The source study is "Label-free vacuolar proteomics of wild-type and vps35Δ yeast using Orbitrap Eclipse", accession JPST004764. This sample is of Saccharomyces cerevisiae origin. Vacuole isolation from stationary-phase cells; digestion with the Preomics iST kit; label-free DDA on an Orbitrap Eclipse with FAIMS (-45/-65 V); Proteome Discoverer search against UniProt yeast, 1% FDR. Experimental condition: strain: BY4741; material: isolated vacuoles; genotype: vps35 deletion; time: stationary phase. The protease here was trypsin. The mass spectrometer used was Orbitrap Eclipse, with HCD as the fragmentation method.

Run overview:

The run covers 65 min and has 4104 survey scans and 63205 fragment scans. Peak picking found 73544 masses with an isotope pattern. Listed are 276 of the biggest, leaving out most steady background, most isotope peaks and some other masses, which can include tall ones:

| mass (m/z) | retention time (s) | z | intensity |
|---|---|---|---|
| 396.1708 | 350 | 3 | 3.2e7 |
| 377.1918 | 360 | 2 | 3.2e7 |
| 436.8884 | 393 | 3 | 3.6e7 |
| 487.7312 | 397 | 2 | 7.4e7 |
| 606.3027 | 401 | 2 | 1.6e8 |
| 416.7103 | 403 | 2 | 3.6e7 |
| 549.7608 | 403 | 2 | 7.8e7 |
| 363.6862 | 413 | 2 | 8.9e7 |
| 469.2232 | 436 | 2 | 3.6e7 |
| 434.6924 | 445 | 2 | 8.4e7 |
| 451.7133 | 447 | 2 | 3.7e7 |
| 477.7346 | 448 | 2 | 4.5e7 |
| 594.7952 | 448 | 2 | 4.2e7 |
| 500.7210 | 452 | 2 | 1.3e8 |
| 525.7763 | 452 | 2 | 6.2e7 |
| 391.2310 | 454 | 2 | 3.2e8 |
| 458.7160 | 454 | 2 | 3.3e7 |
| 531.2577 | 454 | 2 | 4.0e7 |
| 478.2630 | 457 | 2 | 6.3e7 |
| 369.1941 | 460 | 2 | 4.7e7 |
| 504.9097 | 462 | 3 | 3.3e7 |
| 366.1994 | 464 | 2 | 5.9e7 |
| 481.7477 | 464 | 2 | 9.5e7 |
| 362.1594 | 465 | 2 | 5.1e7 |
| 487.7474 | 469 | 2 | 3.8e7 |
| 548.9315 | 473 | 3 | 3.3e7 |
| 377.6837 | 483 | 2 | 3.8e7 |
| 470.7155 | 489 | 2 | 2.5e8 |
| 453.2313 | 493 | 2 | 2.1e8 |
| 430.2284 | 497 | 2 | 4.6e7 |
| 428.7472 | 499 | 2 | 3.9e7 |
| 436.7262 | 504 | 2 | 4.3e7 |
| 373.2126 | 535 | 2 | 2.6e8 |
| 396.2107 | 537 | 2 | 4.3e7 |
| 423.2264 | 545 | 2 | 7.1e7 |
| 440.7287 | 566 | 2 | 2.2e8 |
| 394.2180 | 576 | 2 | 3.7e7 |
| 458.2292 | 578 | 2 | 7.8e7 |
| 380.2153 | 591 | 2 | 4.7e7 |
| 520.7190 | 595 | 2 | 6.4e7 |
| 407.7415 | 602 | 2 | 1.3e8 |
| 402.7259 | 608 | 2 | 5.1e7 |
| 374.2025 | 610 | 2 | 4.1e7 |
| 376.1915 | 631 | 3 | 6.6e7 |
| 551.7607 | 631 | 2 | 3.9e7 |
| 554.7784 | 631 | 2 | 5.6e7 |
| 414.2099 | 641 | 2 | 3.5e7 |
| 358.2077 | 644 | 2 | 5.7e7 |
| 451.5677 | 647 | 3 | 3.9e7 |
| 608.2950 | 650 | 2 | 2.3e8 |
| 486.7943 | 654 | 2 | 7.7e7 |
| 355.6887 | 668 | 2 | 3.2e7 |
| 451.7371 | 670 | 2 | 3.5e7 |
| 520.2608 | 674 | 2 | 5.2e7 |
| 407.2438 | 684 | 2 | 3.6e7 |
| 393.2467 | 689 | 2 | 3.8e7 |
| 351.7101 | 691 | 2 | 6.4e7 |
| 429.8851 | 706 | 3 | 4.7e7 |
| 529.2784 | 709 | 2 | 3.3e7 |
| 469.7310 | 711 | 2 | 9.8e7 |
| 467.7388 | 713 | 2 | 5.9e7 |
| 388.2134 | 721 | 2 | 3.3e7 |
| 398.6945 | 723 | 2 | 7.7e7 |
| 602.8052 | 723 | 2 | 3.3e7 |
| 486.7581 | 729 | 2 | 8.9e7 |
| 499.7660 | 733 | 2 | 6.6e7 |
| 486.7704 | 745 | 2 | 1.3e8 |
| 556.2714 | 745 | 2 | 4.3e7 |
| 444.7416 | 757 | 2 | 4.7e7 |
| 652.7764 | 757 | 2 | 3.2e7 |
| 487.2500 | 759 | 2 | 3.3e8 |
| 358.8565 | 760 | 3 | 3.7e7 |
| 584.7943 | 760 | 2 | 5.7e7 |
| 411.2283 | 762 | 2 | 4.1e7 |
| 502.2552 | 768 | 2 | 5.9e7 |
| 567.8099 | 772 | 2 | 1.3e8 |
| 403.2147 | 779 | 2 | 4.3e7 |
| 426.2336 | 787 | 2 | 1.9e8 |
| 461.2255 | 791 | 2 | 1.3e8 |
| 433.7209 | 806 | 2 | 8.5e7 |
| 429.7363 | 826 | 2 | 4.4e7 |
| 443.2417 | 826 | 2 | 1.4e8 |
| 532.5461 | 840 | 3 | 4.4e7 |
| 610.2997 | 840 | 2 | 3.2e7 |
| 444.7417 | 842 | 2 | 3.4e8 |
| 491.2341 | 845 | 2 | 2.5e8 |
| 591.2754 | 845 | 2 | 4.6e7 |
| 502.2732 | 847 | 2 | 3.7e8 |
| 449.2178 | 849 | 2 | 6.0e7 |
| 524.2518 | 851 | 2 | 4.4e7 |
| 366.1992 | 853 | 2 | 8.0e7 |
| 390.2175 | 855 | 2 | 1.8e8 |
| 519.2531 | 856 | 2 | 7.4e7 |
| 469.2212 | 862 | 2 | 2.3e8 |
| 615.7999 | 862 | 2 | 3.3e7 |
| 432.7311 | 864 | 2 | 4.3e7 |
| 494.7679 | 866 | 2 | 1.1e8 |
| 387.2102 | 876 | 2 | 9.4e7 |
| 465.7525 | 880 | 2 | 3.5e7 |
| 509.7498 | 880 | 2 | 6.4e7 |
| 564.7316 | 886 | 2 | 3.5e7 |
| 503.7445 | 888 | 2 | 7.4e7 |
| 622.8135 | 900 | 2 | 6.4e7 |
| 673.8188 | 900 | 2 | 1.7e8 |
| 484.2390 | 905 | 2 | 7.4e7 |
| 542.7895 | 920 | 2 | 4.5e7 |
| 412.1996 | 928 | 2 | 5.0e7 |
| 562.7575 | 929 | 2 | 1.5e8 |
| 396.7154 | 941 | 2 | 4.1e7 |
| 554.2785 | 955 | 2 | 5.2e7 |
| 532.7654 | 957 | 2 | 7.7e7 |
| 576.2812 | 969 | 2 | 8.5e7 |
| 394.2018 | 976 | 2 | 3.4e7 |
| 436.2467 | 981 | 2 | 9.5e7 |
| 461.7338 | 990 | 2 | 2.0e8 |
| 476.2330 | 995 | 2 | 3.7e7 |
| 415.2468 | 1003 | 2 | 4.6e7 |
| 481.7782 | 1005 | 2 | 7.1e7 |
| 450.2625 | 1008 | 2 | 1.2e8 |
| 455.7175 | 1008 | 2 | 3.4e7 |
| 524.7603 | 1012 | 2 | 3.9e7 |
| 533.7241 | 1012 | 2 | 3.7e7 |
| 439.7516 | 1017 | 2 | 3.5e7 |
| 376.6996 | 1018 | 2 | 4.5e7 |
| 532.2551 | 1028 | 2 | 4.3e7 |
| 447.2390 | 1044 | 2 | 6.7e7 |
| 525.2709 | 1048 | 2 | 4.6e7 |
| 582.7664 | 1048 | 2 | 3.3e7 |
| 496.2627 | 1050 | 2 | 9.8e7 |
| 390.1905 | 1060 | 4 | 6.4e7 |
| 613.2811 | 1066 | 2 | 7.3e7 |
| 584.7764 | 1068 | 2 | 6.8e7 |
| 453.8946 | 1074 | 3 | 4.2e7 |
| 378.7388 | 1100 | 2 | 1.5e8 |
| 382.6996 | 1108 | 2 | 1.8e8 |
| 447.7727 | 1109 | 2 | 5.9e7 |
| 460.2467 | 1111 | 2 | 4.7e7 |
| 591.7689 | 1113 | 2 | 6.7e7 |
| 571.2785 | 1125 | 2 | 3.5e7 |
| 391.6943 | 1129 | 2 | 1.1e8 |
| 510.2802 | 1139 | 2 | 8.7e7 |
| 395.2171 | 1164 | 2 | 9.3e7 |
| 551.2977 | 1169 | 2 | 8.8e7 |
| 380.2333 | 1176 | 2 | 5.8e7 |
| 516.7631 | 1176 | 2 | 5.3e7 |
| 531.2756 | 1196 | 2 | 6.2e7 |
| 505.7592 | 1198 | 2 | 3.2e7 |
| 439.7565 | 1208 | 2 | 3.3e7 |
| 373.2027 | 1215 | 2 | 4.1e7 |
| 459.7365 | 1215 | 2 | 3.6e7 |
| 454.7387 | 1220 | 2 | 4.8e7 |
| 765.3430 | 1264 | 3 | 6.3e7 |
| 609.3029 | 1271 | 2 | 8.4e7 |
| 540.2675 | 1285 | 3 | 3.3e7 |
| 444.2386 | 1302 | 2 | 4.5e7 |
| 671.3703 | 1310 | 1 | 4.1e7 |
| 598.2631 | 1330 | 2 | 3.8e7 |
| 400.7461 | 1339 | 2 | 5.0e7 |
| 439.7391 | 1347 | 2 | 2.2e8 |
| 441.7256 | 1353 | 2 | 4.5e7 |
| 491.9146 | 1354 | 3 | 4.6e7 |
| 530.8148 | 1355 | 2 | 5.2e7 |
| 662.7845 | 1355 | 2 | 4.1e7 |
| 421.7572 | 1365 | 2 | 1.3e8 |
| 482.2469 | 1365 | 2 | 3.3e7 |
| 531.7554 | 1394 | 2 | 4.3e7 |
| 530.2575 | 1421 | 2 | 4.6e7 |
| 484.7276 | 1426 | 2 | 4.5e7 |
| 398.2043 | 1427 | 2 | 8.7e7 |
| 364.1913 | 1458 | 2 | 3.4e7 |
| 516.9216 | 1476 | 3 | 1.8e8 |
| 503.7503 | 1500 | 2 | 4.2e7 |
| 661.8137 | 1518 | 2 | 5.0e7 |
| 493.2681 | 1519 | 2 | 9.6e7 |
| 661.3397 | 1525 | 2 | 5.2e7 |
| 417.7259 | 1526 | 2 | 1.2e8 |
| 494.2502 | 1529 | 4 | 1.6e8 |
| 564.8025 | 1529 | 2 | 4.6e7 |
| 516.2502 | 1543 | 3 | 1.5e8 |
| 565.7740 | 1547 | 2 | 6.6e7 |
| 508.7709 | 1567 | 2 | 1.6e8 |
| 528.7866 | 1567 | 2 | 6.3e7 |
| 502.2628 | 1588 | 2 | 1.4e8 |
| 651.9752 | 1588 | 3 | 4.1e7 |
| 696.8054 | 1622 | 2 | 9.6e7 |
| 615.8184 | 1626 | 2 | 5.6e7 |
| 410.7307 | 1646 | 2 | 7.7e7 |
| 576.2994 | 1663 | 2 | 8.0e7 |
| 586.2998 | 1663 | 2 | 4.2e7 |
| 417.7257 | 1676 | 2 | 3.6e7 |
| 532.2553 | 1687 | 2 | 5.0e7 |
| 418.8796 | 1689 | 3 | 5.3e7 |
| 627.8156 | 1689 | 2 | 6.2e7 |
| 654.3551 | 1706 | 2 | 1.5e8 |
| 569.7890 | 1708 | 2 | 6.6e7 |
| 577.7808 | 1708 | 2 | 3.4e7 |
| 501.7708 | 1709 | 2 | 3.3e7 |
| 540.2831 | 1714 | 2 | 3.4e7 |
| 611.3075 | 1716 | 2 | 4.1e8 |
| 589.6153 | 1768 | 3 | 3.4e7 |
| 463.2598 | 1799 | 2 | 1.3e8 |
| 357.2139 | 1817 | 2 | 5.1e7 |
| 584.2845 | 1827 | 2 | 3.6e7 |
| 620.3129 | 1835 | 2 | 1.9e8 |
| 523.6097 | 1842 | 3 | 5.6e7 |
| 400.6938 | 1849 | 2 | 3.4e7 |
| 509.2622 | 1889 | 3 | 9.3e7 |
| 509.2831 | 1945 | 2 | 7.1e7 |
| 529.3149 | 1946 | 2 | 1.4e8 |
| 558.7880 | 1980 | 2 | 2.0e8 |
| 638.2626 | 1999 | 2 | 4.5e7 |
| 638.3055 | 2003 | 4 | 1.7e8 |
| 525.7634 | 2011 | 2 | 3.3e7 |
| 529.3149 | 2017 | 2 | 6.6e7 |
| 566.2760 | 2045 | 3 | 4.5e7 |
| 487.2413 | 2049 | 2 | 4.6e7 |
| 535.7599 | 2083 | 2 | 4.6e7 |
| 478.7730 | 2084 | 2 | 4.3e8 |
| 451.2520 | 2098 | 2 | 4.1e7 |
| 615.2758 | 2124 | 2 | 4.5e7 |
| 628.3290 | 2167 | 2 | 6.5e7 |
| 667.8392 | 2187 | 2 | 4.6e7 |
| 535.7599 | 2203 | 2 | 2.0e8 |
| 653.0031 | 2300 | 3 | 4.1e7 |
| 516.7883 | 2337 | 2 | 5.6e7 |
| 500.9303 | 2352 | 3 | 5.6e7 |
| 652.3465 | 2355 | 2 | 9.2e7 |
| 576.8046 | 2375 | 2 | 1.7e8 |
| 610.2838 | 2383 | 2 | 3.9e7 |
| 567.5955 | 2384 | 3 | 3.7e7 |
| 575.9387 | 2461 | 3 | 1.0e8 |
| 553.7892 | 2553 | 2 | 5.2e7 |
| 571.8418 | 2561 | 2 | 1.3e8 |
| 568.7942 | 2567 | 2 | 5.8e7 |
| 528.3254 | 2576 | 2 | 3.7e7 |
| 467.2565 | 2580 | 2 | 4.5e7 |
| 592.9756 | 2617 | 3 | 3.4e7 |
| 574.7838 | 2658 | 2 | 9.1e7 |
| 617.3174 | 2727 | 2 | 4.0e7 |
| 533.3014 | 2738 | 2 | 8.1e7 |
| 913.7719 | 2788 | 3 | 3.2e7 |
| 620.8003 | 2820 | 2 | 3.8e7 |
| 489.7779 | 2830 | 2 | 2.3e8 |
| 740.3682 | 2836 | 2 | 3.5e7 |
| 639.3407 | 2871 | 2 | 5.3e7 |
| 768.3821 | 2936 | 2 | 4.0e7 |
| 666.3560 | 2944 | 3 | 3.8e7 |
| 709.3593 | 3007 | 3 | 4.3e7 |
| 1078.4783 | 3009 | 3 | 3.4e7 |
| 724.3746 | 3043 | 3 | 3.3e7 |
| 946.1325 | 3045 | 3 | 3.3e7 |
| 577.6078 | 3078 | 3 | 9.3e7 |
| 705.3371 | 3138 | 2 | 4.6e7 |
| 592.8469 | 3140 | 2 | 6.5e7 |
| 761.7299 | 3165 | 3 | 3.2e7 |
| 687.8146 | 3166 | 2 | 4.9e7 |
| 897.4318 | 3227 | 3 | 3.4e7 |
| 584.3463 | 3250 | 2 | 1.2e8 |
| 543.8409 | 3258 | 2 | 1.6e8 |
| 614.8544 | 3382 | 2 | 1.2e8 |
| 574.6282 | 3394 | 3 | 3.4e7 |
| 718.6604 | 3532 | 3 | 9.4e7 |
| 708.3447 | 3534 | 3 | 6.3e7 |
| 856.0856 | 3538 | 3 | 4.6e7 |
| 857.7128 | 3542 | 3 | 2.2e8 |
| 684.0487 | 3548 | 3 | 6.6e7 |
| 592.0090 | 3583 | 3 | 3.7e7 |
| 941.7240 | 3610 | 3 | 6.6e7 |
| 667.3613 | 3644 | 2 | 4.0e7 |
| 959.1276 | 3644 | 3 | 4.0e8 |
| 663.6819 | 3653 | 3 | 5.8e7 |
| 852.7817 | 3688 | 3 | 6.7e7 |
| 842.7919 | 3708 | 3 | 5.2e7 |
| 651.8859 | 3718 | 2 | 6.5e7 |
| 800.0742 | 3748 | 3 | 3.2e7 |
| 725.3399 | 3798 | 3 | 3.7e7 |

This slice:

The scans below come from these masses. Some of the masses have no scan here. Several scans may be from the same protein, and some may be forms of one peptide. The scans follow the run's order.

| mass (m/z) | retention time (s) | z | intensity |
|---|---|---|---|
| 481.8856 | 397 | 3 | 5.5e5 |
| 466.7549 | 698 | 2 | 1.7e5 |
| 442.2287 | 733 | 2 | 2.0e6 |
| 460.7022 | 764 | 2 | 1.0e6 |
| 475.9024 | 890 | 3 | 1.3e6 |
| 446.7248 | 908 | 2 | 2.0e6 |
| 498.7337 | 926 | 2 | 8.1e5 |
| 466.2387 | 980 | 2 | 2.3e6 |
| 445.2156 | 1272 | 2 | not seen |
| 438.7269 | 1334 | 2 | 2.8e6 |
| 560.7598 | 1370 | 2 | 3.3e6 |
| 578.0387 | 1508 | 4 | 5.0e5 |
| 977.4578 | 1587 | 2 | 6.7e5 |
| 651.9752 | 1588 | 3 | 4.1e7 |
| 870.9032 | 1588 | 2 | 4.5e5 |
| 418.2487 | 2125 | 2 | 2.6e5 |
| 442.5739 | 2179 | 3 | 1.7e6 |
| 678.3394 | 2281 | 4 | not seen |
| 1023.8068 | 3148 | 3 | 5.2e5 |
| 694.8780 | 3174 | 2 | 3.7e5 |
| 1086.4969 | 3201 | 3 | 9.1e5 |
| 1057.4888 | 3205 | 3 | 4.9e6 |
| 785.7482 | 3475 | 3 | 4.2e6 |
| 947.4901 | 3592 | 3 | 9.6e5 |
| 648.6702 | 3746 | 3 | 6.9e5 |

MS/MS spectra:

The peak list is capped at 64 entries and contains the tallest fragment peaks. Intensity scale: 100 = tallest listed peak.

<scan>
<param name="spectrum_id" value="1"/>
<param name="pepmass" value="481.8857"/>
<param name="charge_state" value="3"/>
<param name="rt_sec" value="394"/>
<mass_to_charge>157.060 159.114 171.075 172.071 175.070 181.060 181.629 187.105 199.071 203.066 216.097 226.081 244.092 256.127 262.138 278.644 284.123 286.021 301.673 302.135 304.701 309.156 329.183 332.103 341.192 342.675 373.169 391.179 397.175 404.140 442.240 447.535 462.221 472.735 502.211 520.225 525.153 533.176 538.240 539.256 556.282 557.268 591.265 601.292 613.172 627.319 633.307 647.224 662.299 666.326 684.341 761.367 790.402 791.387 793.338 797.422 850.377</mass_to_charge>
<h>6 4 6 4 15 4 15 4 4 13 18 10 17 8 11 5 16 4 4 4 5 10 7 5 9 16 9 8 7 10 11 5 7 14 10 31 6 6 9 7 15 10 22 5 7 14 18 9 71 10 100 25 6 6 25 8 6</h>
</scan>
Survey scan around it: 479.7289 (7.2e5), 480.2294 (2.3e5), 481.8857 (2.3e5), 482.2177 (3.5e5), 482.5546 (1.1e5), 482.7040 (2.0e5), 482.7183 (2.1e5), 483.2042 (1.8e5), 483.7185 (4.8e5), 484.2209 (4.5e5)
Annotation: 216.097 -> a2, 226.081 -> b2-18, 244.092 -> b2, 278.644 -> y5(2+), 341.192 -> y3, 342.675 -> y7(2+), 404.140 -> internal SSDN, 442.240 -> y4, 539.256 -> y5-17, 556.282 -> y5, 557.268 -> y11(2+), 627.319 -> y6, 647.224 -> b6, 666.326 -> y7-18, 684.341 -> y7, 797.422 -> y8
Proposed peptide: NESSDNIGANTGHK - 0.99
Likely interfering peptide: GNC(cam)LEEDK/2 at m/z 482.70, with 172.071 -> b2, 262.138 -> y2, 332.103 -> b3, 391.179 -> y3, 520.225 -> y4, 633.307 -> y5, 793.338 -> y6

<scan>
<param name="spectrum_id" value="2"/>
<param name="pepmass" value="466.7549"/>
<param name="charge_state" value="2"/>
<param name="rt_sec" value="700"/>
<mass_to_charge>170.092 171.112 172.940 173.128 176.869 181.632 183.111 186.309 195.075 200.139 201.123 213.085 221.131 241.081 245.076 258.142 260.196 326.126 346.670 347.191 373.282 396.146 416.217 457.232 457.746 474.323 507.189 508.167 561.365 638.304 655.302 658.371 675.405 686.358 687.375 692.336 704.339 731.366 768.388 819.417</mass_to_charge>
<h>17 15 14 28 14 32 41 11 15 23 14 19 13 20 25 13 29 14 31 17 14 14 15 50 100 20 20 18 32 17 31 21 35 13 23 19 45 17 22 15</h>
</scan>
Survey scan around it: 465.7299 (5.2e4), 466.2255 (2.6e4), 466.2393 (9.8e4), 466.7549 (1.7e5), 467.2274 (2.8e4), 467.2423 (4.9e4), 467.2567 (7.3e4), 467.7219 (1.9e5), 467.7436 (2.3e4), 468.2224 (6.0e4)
Annotation: 241.081 -> b2-17, 260.196 -> y2, 373.282 -> y3, 416.217 -> internal NSTL, 457.746 -> parent-18(2+), 474.323 -> y4, 561.365 -> y5, 655.302 -> b6-18, 658.371 -> y6-17, 675.405 -> y6, 768.388 -> b7-18
Proposed peptide: QENSTLLK - 0.90

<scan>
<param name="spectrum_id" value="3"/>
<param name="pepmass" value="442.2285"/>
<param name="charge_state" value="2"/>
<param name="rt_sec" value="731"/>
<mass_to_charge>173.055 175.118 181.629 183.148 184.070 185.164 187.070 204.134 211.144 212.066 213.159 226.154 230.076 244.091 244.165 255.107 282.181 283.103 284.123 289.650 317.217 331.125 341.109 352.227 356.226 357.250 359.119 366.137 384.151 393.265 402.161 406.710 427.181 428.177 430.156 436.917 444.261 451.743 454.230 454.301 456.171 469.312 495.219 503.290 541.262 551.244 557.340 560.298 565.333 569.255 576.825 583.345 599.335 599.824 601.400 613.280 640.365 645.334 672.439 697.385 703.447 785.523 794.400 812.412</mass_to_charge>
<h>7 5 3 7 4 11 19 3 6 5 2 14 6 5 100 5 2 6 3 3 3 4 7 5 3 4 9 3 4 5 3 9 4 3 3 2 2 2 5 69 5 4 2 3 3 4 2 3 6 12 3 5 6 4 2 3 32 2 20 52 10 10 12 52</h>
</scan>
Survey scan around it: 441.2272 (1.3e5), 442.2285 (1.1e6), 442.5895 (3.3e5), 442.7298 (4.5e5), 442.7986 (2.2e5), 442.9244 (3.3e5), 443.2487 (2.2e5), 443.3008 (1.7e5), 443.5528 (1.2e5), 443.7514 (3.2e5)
Annotation: 173.055 -> internal N(deam)G, 183.148 -> internal PL-28, 187.070 -> b2, 211.144 -> internal PL, 226.154 -> y2-18, 230.076 -> internal N(deam)GG, 244.091 -> b3, 244.165 -> y2, 283.103 -> b4-18, 284.123 -> internal GEP, 357.250 -> y3, 359.119 -> internal N(deam)GGE, 402.161 -> a5, 406.710 -> y8(2+), 430.156 -> b5, 454.301 -> y4, 565.333 -> y5-18, 583.345 -> y5, 640.365 -> y6, 697.385 -> y7, 794.400 -> y8-18, 812.412 -> y8
Proposed peptide: AN(deam)GGEPLPK - 0.99

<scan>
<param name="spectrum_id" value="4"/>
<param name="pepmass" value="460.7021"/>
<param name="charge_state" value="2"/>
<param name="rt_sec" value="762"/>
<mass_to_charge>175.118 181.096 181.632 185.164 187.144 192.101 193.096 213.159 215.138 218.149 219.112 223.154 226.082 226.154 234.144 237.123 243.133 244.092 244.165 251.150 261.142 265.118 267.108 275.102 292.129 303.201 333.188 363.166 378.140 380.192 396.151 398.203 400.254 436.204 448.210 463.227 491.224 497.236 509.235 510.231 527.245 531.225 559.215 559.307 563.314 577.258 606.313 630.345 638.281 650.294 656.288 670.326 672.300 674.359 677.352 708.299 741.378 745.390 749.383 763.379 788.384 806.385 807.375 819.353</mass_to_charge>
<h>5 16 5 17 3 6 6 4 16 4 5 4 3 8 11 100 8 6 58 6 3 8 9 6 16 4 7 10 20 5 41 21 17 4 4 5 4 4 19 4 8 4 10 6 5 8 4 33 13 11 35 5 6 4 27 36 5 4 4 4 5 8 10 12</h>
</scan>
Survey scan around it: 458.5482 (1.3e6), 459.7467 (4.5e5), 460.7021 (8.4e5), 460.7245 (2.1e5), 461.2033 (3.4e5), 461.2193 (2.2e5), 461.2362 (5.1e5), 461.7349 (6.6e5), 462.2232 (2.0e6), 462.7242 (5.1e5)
Annotation: 237.123 -> a2, 243.133 -> y2-18, 261.142 -> y2, 265.118 -> b2, 378.140 -> internal EEH-18, 380.192 -> y3-18, 396.151 -> internal EEH, 398.203 -> y3, 509.235 -> y4-18, 527.245 -> y4, 559.215 -> internal YEEH, 638.281 -> y5-18, 656.288 -> y5, 819.353 -> y6
Proposed peptide: TYEEHIE - 0.99

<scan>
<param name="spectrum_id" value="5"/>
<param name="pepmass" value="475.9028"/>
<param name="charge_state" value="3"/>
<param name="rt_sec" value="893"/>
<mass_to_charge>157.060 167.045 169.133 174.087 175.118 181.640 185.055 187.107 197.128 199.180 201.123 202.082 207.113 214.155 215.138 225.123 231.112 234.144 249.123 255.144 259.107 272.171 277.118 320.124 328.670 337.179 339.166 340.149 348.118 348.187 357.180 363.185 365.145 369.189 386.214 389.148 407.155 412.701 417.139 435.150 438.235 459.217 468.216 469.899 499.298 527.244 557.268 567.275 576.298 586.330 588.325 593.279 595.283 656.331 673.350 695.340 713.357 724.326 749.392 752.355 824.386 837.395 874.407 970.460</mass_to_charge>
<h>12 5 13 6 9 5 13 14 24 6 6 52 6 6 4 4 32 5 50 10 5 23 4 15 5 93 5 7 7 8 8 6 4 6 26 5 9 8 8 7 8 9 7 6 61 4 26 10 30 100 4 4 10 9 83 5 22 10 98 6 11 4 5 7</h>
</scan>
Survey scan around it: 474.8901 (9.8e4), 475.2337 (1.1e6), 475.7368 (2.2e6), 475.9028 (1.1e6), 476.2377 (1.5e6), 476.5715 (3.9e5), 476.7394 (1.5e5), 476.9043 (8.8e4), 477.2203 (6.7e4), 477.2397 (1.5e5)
Annotation: 214.155 -> a2, 225.123 -> b2-17, 328.670 -> y6(2+), 339.166 -> b3-18, 340.149 -> b3-17, 357.180 -> b3, 363.185 -> y3, 412.701 -> y8-17(2+), 438.235 -> b4-18, 469.899 -> parent-18(3+), 557.268 -> y5, 567.275 -> b5-18, 656.331 -> y6, 695.340 -> b6-18, 713.357 -> b6, 752.355 -> b7-18, 824.386 -> y8-17, 970.460 -> y9
Proposed peptide: QLDVEQGVGHTDK - 0.90

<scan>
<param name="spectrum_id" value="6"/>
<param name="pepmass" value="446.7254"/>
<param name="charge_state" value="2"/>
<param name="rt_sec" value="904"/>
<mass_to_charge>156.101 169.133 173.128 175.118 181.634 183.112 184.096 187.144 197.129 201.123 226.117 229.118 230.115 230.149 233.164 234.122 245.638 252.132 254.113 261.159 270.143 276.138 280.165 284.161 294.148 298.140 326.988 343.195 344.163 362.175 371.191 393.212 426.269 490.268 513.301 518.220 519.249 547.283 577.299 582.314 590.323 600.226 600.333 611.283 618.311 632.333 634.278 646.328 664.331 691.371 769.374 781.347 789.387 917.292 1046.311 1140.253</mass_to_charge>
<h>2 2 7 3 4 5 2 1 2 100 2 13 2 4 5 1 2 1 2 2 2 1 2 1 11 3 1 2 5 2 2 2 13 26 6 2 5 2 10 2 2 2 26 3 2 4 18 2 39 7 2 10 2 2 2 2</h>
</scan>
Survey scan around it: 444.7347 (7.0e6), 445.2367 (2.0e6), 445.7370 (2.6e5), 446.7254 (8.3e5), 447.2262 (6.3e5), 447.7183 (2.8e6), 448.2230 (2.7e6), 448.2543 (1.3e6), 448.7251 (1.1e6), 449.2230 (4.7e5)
Annotation: 169.133 -> internal PV-28, 197.129 -> internal PV, 201.123 -> a2, 229.118 -> b2, 230.149 -> y2-64, 245.638 -> y4(2+), 276.138 -> y2-18, 284.161 -> internal SPV, 294.148 -> y2, 298.140 -> b3-18, 344.163 -> internal PVM(ox), 371.191 -> internal SSPV, 393.212 -> y3, 426.269 -> y4-64, 490.268 -> y4, 513.301 -> y5-64, 577.299 -> y5, 600.333 -> y6-64, 646.328 -> y6-18, 664.331 -> y6
Proposed peptide: DLSSPVM(ox)K - 0.99

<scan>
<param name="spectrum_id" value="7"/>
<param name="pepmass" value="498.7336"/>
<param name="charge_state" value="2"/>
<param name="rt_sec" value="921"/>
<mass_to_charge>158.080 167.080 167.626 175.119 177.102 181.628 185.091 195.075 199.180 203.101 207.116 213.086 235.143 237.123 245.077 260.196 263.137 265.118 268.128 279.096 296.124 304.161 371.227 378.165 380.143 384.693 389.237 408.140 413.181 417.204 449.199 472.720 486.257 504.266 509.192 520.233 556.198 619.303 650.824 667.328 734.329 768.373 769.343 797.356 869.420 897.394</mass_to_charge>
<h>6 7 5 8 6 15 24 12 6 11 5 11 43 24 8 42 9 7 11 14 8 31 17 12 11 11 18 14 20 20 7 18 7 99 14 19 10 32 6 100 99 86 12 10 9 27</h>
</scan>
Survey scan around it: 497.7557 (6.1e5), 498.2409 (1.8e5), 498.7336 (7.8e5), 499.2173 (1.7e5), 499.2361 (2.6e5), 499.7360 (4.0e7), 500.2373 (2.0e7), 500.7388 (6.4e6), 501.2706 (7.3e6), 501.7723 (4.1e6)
Annotation: no ion series assigned
Proposed peptide: unassigned

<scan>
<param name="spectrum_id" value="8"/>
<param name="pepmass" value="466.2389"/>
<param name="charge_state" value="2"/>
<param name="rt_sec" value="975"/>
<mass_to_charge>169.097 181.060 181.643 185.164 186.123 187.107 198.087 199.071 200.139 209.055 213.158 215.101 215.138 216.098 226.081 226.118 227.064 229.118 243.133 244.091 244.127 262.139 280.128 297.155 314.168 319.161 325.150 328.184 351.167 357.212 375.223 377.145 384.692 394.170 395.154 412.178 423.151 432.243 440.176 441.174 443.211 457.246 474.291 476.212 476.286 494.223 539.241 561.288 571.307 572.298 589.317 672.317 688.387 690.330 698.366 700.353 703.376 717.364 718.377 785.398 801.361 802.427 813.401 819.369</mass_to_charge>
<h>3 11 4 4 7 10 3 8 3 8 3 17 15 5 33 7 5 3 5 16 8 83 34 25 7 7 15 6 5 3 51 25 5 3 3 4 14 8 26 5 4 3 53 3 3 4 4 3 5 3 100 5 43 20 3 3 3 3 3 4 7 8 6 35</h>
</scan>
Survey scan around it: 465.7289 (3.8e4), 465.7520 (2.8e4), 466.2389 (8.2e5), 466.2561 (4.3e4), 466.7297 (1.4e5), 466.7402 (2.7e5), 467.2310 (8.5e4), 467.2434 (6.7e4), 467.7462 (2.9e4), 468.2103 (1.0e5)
Annotation: 185.164 -> internal VI-28, 187.107 -> internal VD-28, 213.158 -> internal VI, 215.101 -> internal VD, 216.098 -> a2, 226.081 -> b2-18, 227.064 -> b2-17, 229.118 -> internal ID, 244.091 -> b2, 244.127 -> y2-18, 262.139 -> y2, 314.168 -> internal VDV, 325.150 -> b3-18, 328.184 -> internal DVI, 357.212 -> y3-18, 375.223 -> y3, 440.176 -> b4-18, 443.211 -> internal DVID, 474.291 -> y4, 539.241 -> b5-18, 571.307 -> y5-18, 589.317 -> y5, 688.387 -> y6, 785.398 -> y7-17, 802.427 -> y7
Proposed peptide: ENVDVIDK - 0.99

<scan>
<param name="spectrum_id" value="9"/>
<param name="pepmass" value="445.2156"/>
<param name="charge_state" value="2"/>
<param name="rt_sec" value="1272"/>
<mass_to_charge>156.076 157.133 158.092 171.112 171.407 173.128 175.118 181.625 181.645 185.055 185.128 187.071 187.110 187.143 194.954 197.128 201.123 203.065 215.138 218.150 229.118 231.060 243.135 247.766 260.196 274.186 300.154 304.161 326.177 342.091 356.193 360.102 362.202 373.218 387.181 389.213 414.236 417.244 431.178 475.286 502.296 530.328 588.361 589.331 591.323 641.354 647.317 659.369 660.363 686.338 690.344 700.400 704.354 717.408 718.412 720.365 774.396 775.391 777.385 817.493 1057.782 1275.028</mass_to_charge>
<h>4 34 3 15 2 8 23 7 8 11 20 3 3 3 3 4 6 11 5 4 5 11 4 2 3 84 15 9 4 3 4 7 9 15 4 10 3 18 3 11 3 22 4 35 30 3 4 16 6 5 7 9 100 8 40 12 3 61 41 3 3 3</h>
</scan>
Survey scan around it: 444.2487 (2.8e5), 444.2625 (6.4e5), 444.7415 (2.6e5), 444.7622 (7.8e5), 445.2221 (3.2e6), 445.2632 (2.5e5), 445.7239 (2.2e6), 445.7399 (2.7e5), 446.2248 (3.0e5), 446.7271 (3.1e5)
Annotation: 158.092 -> y1-17, 175.118 -> y1, 203.065 -> a2, 231.060 -> b2, 304.161 -> y2, 342.091 -> b3-18, 360.102 -> b3, 417.244 -> y3, 530.328 -> y4, 641.354 -> y5-18, 659.369 -> y5, 774.396 -> y6
Proposed peptide: DDELLER - 0.99

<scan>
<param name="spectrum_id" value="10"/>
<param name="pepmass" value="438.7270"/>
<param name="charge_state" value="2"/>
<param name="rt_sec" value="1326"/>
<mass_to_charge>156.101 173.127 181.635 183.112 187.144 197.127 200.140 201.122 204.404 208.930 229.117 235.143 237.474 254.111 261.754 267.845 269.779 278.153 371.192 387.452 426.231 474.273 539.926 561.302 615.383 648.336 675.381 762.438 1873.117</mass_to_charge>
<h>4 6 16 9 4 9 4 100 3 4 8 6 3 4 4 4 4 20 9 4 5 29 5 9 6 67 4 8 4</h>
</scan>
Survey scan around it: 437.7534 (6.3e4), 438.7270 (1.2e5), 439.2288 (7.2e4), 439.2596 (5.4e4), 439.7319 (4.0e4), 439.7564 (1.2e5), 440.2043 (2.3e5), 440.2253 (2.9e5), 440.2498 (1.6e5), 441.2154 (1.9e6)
Against scan 6, the neutral mass is about 16.00 Da lighter. Shared peaks include scan 6's b2. Moved by the same mass: that scan's y2 to 278.153, y4 to 474.273, y5 to 561.302, y6 to 648.336.
Annotation: 197.127 -> internal PV, 201.122 -> a2, 229.117 -> b2, 278.153 -> y2, 371.192 -> internal SSPV, 474.273 -> y4, 561.302 -> y5, 648.336 -> y6
Proposed peptide: DLSSPVMK - 0.98

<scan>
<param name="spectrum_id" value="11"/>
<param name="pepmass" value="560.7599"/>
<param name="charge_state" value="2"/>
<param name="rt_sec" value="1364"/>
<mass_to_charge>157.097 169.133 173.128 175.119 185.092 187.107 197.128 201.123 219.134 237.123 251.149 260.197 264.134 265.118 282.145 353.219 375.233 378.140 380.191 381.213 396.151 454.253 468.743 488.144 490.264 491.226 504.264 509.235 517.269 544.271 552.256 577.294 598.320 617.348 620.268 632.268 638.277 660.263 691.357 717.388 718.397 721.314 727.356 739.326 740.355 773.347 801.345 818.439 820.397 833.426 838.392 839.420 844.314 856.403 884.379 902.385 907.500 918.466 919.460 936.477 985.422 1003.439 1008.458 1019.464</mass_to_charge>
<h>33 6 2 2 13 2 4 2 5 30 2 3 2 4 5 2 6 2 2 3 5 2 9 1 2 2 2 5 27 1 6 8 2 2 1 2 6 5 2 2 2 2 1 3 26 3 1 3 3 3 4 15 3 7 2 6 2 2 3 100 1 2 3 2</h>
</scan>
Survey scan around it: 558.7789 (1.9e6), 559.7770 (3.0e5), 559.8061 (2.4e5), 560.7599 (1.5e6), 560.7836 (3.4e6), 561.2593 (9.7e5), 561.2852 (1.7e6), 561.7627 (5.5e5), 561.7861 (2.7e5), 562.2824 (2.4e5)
Compared with scan 4, the neutral mass is about 200.12 Da heavier. Recurring here: scan 4's b2. Moved by the same mass: that scan's y3 to 598.320 (y5 here), y4 to 727.356 (y6 here), y5 to 856.403 (y7 here), y6 to 1019.464 (y8 here).
Annotation: 201.123 -> y2-18, 219.134 -> y2, 237.123 -> a2, 265.118 -> b2, 552.256 -> parent-17(2+), 598.320 -> y5, 632.268 -> a5, 660.263 -> b5, 727.356 -> y6, 773.347 -> b6, 838.392 -> y7-18, 856.403 -> y7, 884.379 -> b7-18, 902.385 -> b7, 985.422 -> b8-18, 1003.439 -> b8, 1019.464 -> y8
Proposed peptide: TYEEHIETV - 0.99

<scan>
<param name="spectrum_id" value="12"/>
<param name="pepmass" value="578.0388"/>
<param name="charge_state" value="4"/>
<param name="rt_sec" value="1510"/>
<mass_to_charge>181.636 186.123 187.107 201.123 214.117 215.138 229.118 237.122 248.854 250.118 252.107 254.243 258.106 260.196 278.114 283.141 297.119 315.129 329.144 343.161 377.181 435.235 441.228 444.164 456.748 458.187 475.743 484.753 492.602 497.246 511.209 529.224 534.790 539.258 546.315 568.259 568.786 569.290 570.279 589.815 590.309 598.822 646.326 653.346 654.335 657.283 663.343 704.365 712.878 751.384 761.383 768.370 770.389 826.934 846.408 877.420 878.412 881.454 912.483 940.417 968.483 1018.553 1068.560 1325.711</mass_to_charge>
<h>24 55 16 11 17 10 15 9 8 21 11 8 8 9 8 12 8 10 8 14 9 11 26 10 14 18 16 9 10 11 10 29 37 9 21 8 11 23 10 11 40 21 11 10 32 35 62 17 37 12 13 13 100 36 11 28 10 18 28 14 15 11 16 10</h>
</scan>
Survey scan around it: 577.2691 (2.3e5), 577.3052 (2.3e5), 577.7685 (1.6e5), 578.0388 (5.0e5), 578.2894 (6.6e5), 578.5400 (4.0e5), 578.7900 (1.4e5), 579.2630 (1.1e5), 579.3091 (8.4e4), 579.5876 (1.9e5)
Annotation: 186.123 -> a2, 187.107 -> y1-17, 201.123 -> internal VE-28, 214.117 -> b2, 229.118 -> internal VE, 258.106 -> internal EQ, 315.129 -> internal DAQ, 343.161 -> b3, 456.748 -> y8(2+), 458.187 -> b4, 511.209 -> b5-18, 529.224 -> b5, 534.790 -> y10(2+), 589.815 -> y11-18(2+), 590.309 -> y11-17(2+), 598.822 -> y11(2+), 654.335 -> y12-18(2+), 657.283 -> b6, 663.343 -> y12(2+), 704.365 -> y13-17(2+), 712.878 -> y13(2+), 761.383 -> y14-18(2+), 770.389 -> y14(2+), 826.934 -> y15(2+), 912.483 -> y8
Proposed peptide: NVEDAQLDVEQGVGHTDKAVK(cam) - 0.40 / NVEDAQLDVEQGVGHTDK(cam)AVK - 0.30 / none of these - 0.30

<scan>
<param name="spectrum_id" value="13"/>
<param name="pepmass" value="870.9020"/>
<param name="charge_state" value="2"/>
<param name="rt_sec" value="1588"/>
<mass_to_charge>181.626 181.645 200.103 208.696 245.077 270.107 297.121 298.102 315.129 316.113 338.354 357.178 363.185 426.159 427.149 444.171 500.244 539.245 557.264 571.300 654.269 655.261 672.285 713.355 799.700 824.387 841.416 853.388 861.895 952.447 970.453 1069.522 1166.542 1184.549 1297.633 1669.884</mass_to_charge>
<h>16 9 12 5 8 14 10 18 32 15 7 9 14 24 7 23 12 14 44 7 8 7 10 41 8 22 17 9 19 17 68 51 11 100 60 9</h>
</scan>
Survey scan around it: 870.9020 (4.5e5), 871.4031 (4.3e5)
Against scan 5, the neutral mass is about 315.10 Da heavier. Shared peaks include that scan's y3 and y9. Moved by the same mass: that scan's b3 to 672.285 (b6 here).
Annotation: 200.103 -> internal AQ, 245.077 -> b2, 298.102 -> b3-18, 315.129 -> internal DAQ, 316.113 -> b3, 357.178 -> internal QLD, 363.185 -> y3, 426.159 -> b4-18, 427.149 -> b4-17, 444.171 -> b4, 500.244 -> y4, 539.245 -> b5-18, 654.269 -> b6-18, 655.261 -> b6-17, 672.285 -> b6, 713.355 -> y7, 824.387 -> y8-17, 841.416 -> y8, 861.895 -> parent-18(2+), 952.447 -> y9-18, 970.453 -> y9, 1069.522 -> y10, 1166.542 -> b11-18, 1184.549 -> b11, 1297.633 -> y12
Proposed peptide: EDAQLDVEQGVGHTDK - 0.99

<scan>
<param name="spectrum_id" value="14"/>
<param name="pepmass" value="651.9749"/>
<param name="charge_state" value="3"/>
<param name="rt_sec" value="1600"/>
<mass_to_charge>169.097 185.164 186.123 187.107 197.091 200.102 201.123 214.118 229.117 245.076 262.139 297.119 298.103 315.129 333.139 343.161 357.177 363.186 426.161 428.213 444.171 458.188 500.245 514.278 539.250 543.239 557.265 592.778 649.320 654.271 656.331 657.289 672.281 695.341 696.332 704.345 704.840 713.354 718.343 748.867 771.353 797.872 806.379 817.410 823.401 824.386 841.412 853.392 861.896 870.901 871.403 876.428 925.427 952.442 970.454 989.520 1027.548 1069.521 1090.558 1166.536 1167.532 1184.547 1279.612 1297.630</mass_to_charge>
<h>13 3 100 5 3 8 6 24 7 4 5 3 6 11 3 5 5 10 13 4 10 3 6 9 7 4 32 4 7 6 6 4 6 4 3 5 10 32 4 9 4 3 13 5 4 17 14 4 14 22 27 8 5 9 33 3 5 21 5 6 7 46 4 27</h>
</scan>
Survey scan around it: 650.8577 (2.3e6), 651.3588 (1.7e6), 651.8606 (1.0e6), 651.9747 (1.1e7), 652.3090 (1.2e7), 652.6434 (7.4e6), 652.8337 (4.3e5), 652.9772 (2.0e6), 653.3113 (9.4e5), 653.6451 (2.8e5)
Against scan 13, the neutral mass is about 213.11 Da heavier. The two peak together, so the shorter may have broken off the longer in the ion source. Shared peaks include that scan's y3, y4, y7, y8, y9, y10 and y12. Shifted by that mass: scan 13's b2 to 458.188 (b4 here).
Annotation: 186.123 -> a2, 197.091 -> b2-17, 200.102 -> internal AQ, 201.123 -> internal VE-28, 214.118 -> b2, 229.117 -> internal VE, 245.076 -> internal ED, 262.139 -> y2, 315.129 -> internal DAQ, 343.161 -> b3, 357.177 -> y7(2+), 363.186 -> y3, 428.213 -> internal DAQL, 444.171 -> internal EDAQ, 458.188 -> b4, 500.245 -> y4, 539.250 -> y5-18, 557.265 -> y5, 592.778 -> y11(2+), 649.320 -> y12(2+), 656.331 -> y6, 695.341 -> y7-18, 696.332 -> y7-17, 704.345 -> y13-18(2+), 704.840 -> y13-17(2+), 713.354 -> y7, 748.867 -> y14(2+), 797.872 -> y15-17(2+), 806.379 -> y15(2+), 823.401 -> y8-18, 824.386 -> y8-17, 841.412 -> y8, 861.896 -> y16-18(2+), 870.901 -> y16(2+), 871.403 -> y16(2+) 13C, 952.442 -> y9-18, 970.454 -> y9, 1069.521 -> y10, 1166.536 -> y11-18, 1167.532 -> y11-17, 1184.547 -> y11, 1279.612 -> y12-18, 1297.630 -> y12
Proposed peptide: NVEDAQLDVEQGVGHTDK - 0.99

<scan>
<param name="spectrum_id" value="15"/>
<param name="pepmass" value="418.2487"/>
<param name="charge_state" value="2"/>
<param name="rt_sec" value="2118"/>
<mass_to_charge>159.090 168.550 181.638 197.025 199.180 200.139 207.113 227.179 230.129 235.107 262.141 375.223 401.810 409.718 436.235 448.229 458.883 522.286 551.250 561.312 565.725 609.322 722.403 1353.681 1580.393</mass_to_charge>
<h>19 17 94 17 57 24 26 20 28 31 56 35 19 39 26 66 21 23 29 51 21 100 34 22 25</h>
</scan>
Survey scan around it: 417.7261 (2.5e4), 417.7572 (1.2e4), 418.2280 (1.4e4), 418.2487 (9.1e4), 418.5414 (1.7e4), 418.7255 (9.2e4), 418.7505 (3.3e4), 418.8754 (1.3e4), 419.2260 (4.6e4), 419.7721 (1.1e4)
Annotation: 199.180 -> a2, 227.179 -> b2, 262.141 -> y2, 375.223 -> y3, 522.286 -> y4, 609.322 -> y5, 722.403 -> y6
Proposed peptide: ILSFIDK - 0.95 / LISFIDK - 0.05

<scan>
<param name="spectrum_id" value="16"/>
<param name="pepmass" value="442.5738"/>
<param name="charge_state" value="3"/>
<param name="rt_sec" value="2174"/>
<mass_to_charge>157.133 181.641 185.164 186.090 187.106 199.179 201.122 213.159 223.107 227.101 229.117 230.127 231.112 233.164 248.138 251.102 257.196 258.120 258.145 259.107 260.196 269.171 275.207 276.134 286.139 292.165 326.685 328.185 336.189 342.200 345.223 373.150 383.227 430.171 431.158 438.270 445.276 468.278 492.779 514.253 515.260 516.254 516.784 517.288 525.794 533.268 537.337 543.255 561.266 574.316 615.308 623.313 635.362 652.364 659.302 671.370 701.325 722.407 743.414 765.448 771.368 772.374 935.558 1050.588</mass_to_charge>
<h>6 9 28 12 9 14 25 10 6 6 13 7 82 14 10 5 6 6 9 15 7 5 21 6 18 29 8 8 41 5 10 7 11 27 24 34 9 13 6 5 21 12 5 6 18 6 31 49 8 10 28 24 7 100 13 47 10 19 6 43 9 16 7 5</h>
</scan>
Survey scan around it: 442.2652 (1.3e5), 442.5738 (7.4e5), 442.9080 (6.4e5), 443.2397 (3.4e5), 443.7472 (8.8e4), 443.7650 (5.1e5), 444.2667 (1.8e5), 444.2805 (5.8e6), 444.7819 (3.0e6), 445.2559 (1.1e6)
Annotation: no ion series assigned
Proposed peptide: unidentified

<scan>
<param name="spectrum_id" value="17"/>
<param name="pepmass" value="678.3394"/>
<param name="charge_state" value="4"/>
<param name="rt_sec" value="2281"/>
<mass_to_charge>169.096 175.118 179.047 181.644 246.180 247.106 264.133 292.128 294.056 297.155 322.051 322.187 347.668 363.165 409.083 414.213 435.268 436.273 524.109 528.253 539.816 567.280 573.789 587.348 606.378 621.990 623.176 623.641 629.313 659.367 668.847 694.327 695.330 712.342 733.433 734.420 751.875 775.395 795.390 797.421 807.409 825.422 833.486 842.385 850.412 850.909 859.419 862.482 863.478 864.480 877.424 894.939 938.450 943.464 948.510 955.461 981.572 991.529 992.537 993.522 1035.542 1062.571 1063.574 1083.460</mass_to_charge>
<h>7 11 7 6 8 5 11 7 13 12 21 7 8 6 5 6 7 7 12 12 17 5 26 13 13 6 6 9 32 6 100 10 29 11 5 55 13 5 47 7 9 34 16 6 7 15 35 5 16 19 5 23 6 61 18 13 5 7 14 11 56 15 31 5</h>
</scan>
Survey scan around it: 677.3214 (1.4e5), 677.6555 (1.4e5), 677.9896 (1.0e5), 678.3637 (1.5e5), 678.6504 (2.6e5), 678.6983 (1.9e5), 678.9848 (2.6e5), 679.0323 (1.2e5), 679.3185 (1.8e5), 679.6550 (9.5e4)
Annotation: 175.118 -> y1, 297.155 -> internal PAQ, 347.668 -> b6-18(2+), 414.213 -> b3, 528.253 -> b4, 573.789 -> y9(2+), 629.313 -> y16(3+), 659.367 -> y5, 694.327 -> b6-18, 695.330 -> y11(2+), 712.342 -> b6, 751.875 -> y12(2+), 795.390 -> y13(2+), 807.409 -> b7-18, 825.422 -> b7, 850.412 -> y14-18(2+), 850.909 -> y14-17(2+), 859.419 -> y14(2+), 894.939 -> y15(2+), 943.464 -> y16(2+), 993.522 -> b9
Proposed peptide: LYHNPSLPAQSIQDTRDDELLER - 0.99

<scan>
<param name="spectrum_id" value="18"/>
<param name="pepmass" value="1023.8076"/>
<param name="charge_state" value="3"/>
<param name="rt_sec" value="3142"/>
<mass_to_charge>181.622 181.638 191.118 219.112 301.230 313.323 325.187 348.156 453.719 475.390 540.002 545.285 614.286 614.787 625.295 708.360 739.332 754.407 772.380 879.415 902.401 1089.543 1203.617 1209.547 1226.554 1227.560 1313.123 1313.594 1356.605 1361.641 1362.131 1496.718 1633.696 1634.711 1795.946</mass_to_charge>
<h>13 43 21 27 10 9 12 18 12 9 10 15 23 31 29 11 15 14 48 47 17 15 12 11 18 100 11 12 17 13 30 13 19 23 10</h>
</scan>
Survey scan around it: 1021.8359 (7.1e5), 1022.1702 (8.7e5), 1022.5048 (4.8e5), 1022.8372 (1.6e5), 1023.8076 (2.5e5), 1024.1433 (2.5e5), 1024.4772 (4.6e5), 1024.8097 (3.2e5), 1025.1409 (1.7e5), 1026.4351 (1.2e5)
Annotation: 191.118 -> a2, 219.112 -> b2, 325.187 -> internal NPI, 348.156 -> b3, 614.286 -> y10(2+), 614.787 -> y10(2+) 13C, 625.295 -> y5, 739.332 -> y6, 754.407 -> b7, 902.401 -> y7, 1209.547 -> b12-17, 1226.554 -> b12, 1227.560 -> y10, 1313.123 -> y23(2+), 1356.605 -> y11, 1361.641 -> y24(2+), 1362.131 -> y24(2+) 13C, 1633.696 -> y13, 1634.711 -> y13 13C
Proposed peptide: FAEPPLVDGEGNPINYEPEVYNPDHEK - 0.90

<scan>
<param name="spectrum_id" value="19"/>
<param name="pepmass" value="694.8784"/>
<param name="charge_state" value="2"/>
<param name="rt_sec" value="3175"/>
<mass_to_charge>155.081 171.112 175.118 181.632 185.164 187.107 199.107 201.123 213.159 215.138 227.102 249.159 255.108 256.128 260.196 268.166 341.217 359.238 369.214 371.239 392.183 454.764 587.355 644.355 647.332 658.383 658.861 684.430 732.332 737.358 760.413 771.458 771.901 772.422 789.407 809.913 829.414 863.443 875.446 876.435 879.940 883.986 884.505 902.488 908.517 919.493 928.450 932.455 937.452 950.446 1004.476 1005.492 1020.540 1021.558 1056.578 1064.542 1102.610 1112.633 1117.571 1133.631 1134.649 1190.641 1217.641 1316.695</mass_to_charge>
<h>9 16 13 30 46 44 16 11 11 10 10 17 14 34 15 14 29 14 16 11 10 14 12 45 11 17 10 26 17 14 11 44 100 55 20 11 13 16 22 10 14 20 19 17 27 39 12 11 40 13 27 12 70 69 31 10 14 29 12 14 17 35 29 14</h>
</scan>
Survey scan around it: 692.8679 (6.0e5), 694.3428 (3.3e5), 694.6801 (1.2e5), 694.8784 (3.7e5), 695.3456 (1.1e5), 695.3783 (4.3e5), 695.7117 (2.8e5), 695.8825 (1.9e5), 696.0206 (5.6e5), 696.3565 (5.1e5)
Annotation: 171.112 -> a2, 175.118 -> y1, 199.107 -> b2, 256.128 -> b3, 268.166 -> internal PGL, 341.217 -> a4, 359.238 -> y3, 369.214 -> b4, 587.355 -> y5, 644.355 -> y12(2+), 658.383 -> y6, 772.422 -> y7, 919.493 -> y8, 1020.540 -> y9, 1133.631 -> y10, 1190.641 -> y11
Proposed peptide: TPGLTFNAIDLAR - 0.99

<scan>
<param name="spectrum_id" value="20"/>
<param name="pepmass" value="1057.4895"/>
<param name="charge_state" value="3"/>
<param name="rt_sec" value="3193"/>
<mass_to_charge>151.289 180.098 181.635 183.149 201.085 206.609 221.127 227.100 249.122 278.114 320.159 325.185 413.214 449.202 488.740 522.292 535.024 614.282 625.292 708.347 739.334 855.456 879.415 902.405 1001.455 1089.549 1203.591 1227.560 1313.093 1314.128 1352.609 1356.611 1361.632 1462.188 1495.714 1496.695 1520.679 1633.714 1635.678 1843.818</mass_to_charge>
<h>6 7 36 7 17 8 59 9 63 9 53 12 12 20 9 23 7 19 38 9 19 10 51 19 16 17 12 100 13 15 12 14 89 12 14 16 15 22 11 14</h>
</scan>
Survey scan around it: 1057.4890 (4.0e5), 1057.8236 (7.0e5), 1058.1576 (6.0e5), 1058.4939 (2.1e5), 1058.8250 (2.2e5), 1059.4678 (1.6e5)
Against scan 18, this peptide measures about 101.05 Da heavier. Recurring here: scan 18's y5, y6, y7, y10, y10(2+), y11, y13 and y24(2+). Moved by the same mass: scan 18's b2 to 320.159 (b3 here), b3 to 449.202 (b4 here), b7 to 855.456 (b8 here).
Annotation: 201.085 -> internal AE, 221.127 -> a2, 227.100 -> internal EP, 249.122 -> b2, 278.114 -> internal NY, 320.159 -> b3, 325.185 -> internal NPI, 413.214 -> y3, 449.202 -> b4, 522.292 -> internal PPLVD, 614.282 -> y10(2+), 625.292 -> y5, 739.334 -> y6, 855.456 -> b8, 902.405 -> y7, 1001.455 -> y8, 1227.560 -> y10, 1313.093 -> y23(2+), 1352.609 -> y24-18(2+), 1356.611 -> y11, 1361.632 -> y24(2+), 1633.714 -> y13
Proposed peptide: TFAEPPLVDGEGNPINYEPEVYNPDHEK - 0.99

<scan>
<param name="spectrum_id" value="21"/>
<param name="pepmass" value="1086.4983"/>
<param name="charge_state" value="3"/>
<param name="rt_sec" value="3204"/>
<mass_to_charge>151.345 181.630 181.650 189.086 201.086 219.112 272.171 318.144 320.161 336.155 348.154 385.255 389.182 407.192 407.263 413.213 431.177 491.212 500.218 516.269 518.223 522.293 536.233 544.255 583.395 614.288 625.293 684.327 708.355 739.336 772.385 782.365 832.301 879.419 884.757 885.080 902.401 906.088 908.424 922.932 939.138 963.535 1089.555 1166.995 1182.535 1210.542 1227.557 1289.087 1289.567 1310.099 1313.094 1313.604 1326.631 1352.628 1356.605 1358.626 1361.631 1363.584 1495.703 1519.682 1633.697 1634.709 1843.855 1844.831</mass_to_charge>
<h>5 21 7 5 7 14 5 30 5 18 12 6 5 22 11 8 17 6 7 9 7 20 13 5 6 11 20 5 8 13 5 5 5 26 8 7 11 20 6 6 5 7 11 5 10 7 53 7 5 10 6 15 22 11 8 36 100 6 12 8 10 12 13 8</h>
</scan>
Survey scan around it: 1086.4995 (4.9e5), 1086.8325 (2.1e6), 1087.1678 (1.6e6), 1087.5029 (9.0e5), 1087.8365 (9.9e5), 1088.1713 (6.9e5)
Compared with scan 20, this peptide measures about 87.03 Da heavier. Shared peaks include that scan's y5, y6, y7, y10, y10(2+), y11, y13 and y24(2+). Moved by the same mass: that scan's b2 to 336.155 (b3 here), b3 to 407.192 (b4 here), b4 to 536.233 (b5 here).
Annotation: 189.086 -> b2, 201.086 -> internal AE, 219.112 -> internal FA, 318.144 -> b3-18, 320.161 -> internal TFA, 336.155 -> b3, 348.154 -> internal FAE, 389.182 -> b4-18, 407.192 -> b4, 407.263 -> internal PPLV, 413.213 -> y3, 518.223 -> b5-18, 522.293 -> internal PPLVD, 536.233 -> b5, 614.288 -> y10(2+), 625.293 -> y5, 739.336 -> y6, 902.401 -> y7, 1210.542 -> y10-17, 1227.557 -> y10, 1352.628 -> y24-18(2+), 1356.605 -> y11, 1361.631 -> y24(2+), 1633.697 -> y13, 1634.709 -> y13 13C, 1843.855 -> y15
Proposed peptide: STFAEPPLVDGEGNPINYEPEVYNPDHEK - 0.99

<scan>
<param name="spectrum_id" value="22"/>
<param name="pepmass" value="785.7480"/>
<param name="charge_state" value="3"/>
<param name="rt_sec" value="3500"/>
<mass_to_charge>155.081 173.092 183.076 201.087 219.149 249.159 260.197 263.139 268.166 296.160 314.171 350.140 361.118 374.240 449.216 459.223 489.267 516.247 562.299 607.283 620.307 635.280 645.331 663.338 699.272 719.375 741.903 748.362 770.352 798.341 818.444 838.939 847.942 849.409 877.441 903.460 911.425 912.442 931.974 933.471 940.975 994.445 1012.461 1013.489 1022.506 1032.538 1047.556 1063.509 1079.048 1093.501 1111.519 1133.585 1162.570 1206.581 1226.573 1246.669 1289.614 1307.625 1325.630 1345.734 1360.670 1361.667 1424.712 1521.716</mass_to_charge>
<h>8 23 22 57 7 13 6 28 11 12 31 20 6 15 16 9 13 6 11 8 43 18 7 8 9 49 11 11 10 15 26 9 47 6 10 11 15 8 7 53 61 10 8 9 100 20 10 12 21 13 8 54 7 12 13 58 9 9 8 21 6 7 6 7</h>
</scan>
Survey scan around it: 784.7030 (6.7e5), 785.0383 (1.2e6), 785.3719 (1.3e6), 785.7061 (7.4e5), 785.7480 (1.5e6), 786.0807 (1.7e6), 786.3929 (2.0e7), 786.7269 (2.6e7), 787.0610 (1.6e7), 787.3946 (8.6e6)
Annotation: no ion series assigned
Proposed peptide: no confident match

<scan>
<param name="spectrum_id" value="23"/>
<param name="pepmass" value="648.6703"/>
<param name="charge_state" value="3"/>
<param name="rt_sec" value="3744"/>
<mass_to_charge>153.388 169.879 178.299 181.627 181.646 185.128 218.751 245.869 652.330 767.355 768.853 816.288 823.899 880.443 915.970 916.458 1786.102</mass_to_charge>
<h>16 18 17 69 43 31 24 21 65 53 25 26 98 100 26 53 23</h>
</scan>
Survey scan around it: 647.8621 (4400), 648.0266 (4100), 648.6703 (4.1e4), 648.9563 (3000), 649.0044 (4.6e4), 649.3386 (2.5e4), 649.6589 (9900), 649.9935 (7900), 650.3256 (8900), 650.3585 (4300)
Annotation: 185.128 -> b2, 652.330 -> y9(2+), 767.355 -> y11(2+), 823.899 -> y12(2+), 880.443 -> y13(2+)
Proposed peptide: LALIDDFREAYYWLR - 0.90

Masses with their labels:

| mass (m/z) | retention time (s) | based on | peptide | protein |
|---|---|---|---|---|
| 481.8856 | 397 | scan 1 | NESSDNIGANTGHK | AGP1 |
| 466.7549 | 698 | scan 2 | QENSTLLK | RPC82 |
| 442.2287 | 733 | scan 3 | AN(deam)GGEPLPK | JEN1 |
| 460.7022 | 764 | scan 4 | TYEEHIE | JEN1 |
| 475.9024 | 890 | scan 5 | QLDVEQGVGHTDK | SSO1 |
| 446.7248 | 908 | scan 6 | DLSSPVM(ox)K | JEN1 |
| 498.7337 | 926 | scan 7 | unknown | - |
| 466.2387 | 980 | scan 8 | ENVDVIDK | SSO1 (or a close relative) |
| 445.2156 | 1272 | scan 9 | DDELLER | JEN1 |
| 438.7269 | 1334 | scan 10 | DLSSPVMK | JEN1 |
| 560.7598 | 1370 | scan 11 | TYEEHIETV | JEN1 |
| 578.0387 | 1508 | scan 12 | NVEDAQLDVEQGVGHTDKAVK(cam) (only a guess) | SSO1, if the peptide is right |
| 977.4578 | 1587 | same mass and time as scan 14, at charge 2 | NVEDAQLDVEQGVGHTDK | SSO1 |
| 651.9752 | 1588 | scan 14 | NVEDAQLDVEQGVGHTDK | SSO1 |
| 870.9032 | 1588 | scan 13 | EDAQLDVEQGVGHTDK | SSO1 |
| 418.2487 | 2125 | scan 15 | ILSFIDK | POM33 (or a close relative) |
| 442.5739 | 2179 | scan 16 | unknown | - |
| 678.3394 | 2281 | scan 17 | LYHNPSLPAQSIQDTRDDELLER | JEN1 |
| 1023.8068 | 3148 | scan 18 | FAEPPLVDGEGNPINYEPEVYNPDHEK | JEN1 |
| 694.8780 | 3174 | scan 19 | TPGLTFNAIDLAR | RPC82 |
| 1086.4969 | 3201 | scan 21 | STFAEPPLVDGEGNPINYEPEVYNPDHEK | JEN1 |
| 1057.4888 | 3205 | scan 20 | TFAEPPLVDGEGNPINYEPEVYNPDHEK | JEN1 |
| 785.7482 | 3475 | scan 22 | unknown | - |
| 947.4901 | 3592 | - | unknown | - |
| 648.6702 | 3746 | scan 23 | LALIDDFREAYYWLR | STT3 |

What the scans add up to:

- Scans 2 and 19: 2 peptides of DNA-directed RNA polymerase III subunit RPC3 (RPC82, P32349). These scans cover residues 356-368 and 597-604 of its 654 residues.
- Scans 3, 4, 6, 9, 10, 11, 17, 18, 20 and 21: 9 peptides of Carboxylic acid transporter protein homolog (JEN1, P36035). These scans cover residues 27-78, 339-347, 562-569 and 608-616 of its 616 residues.
- Scans 5, 8, 13 and 14: 4 peptides of Protein SSO1 (SSO1, P32867). These scans cover residues 226-251 of its 290 residues. 1 of the peptides could also come from a close relative. Scan 12 may belong here too.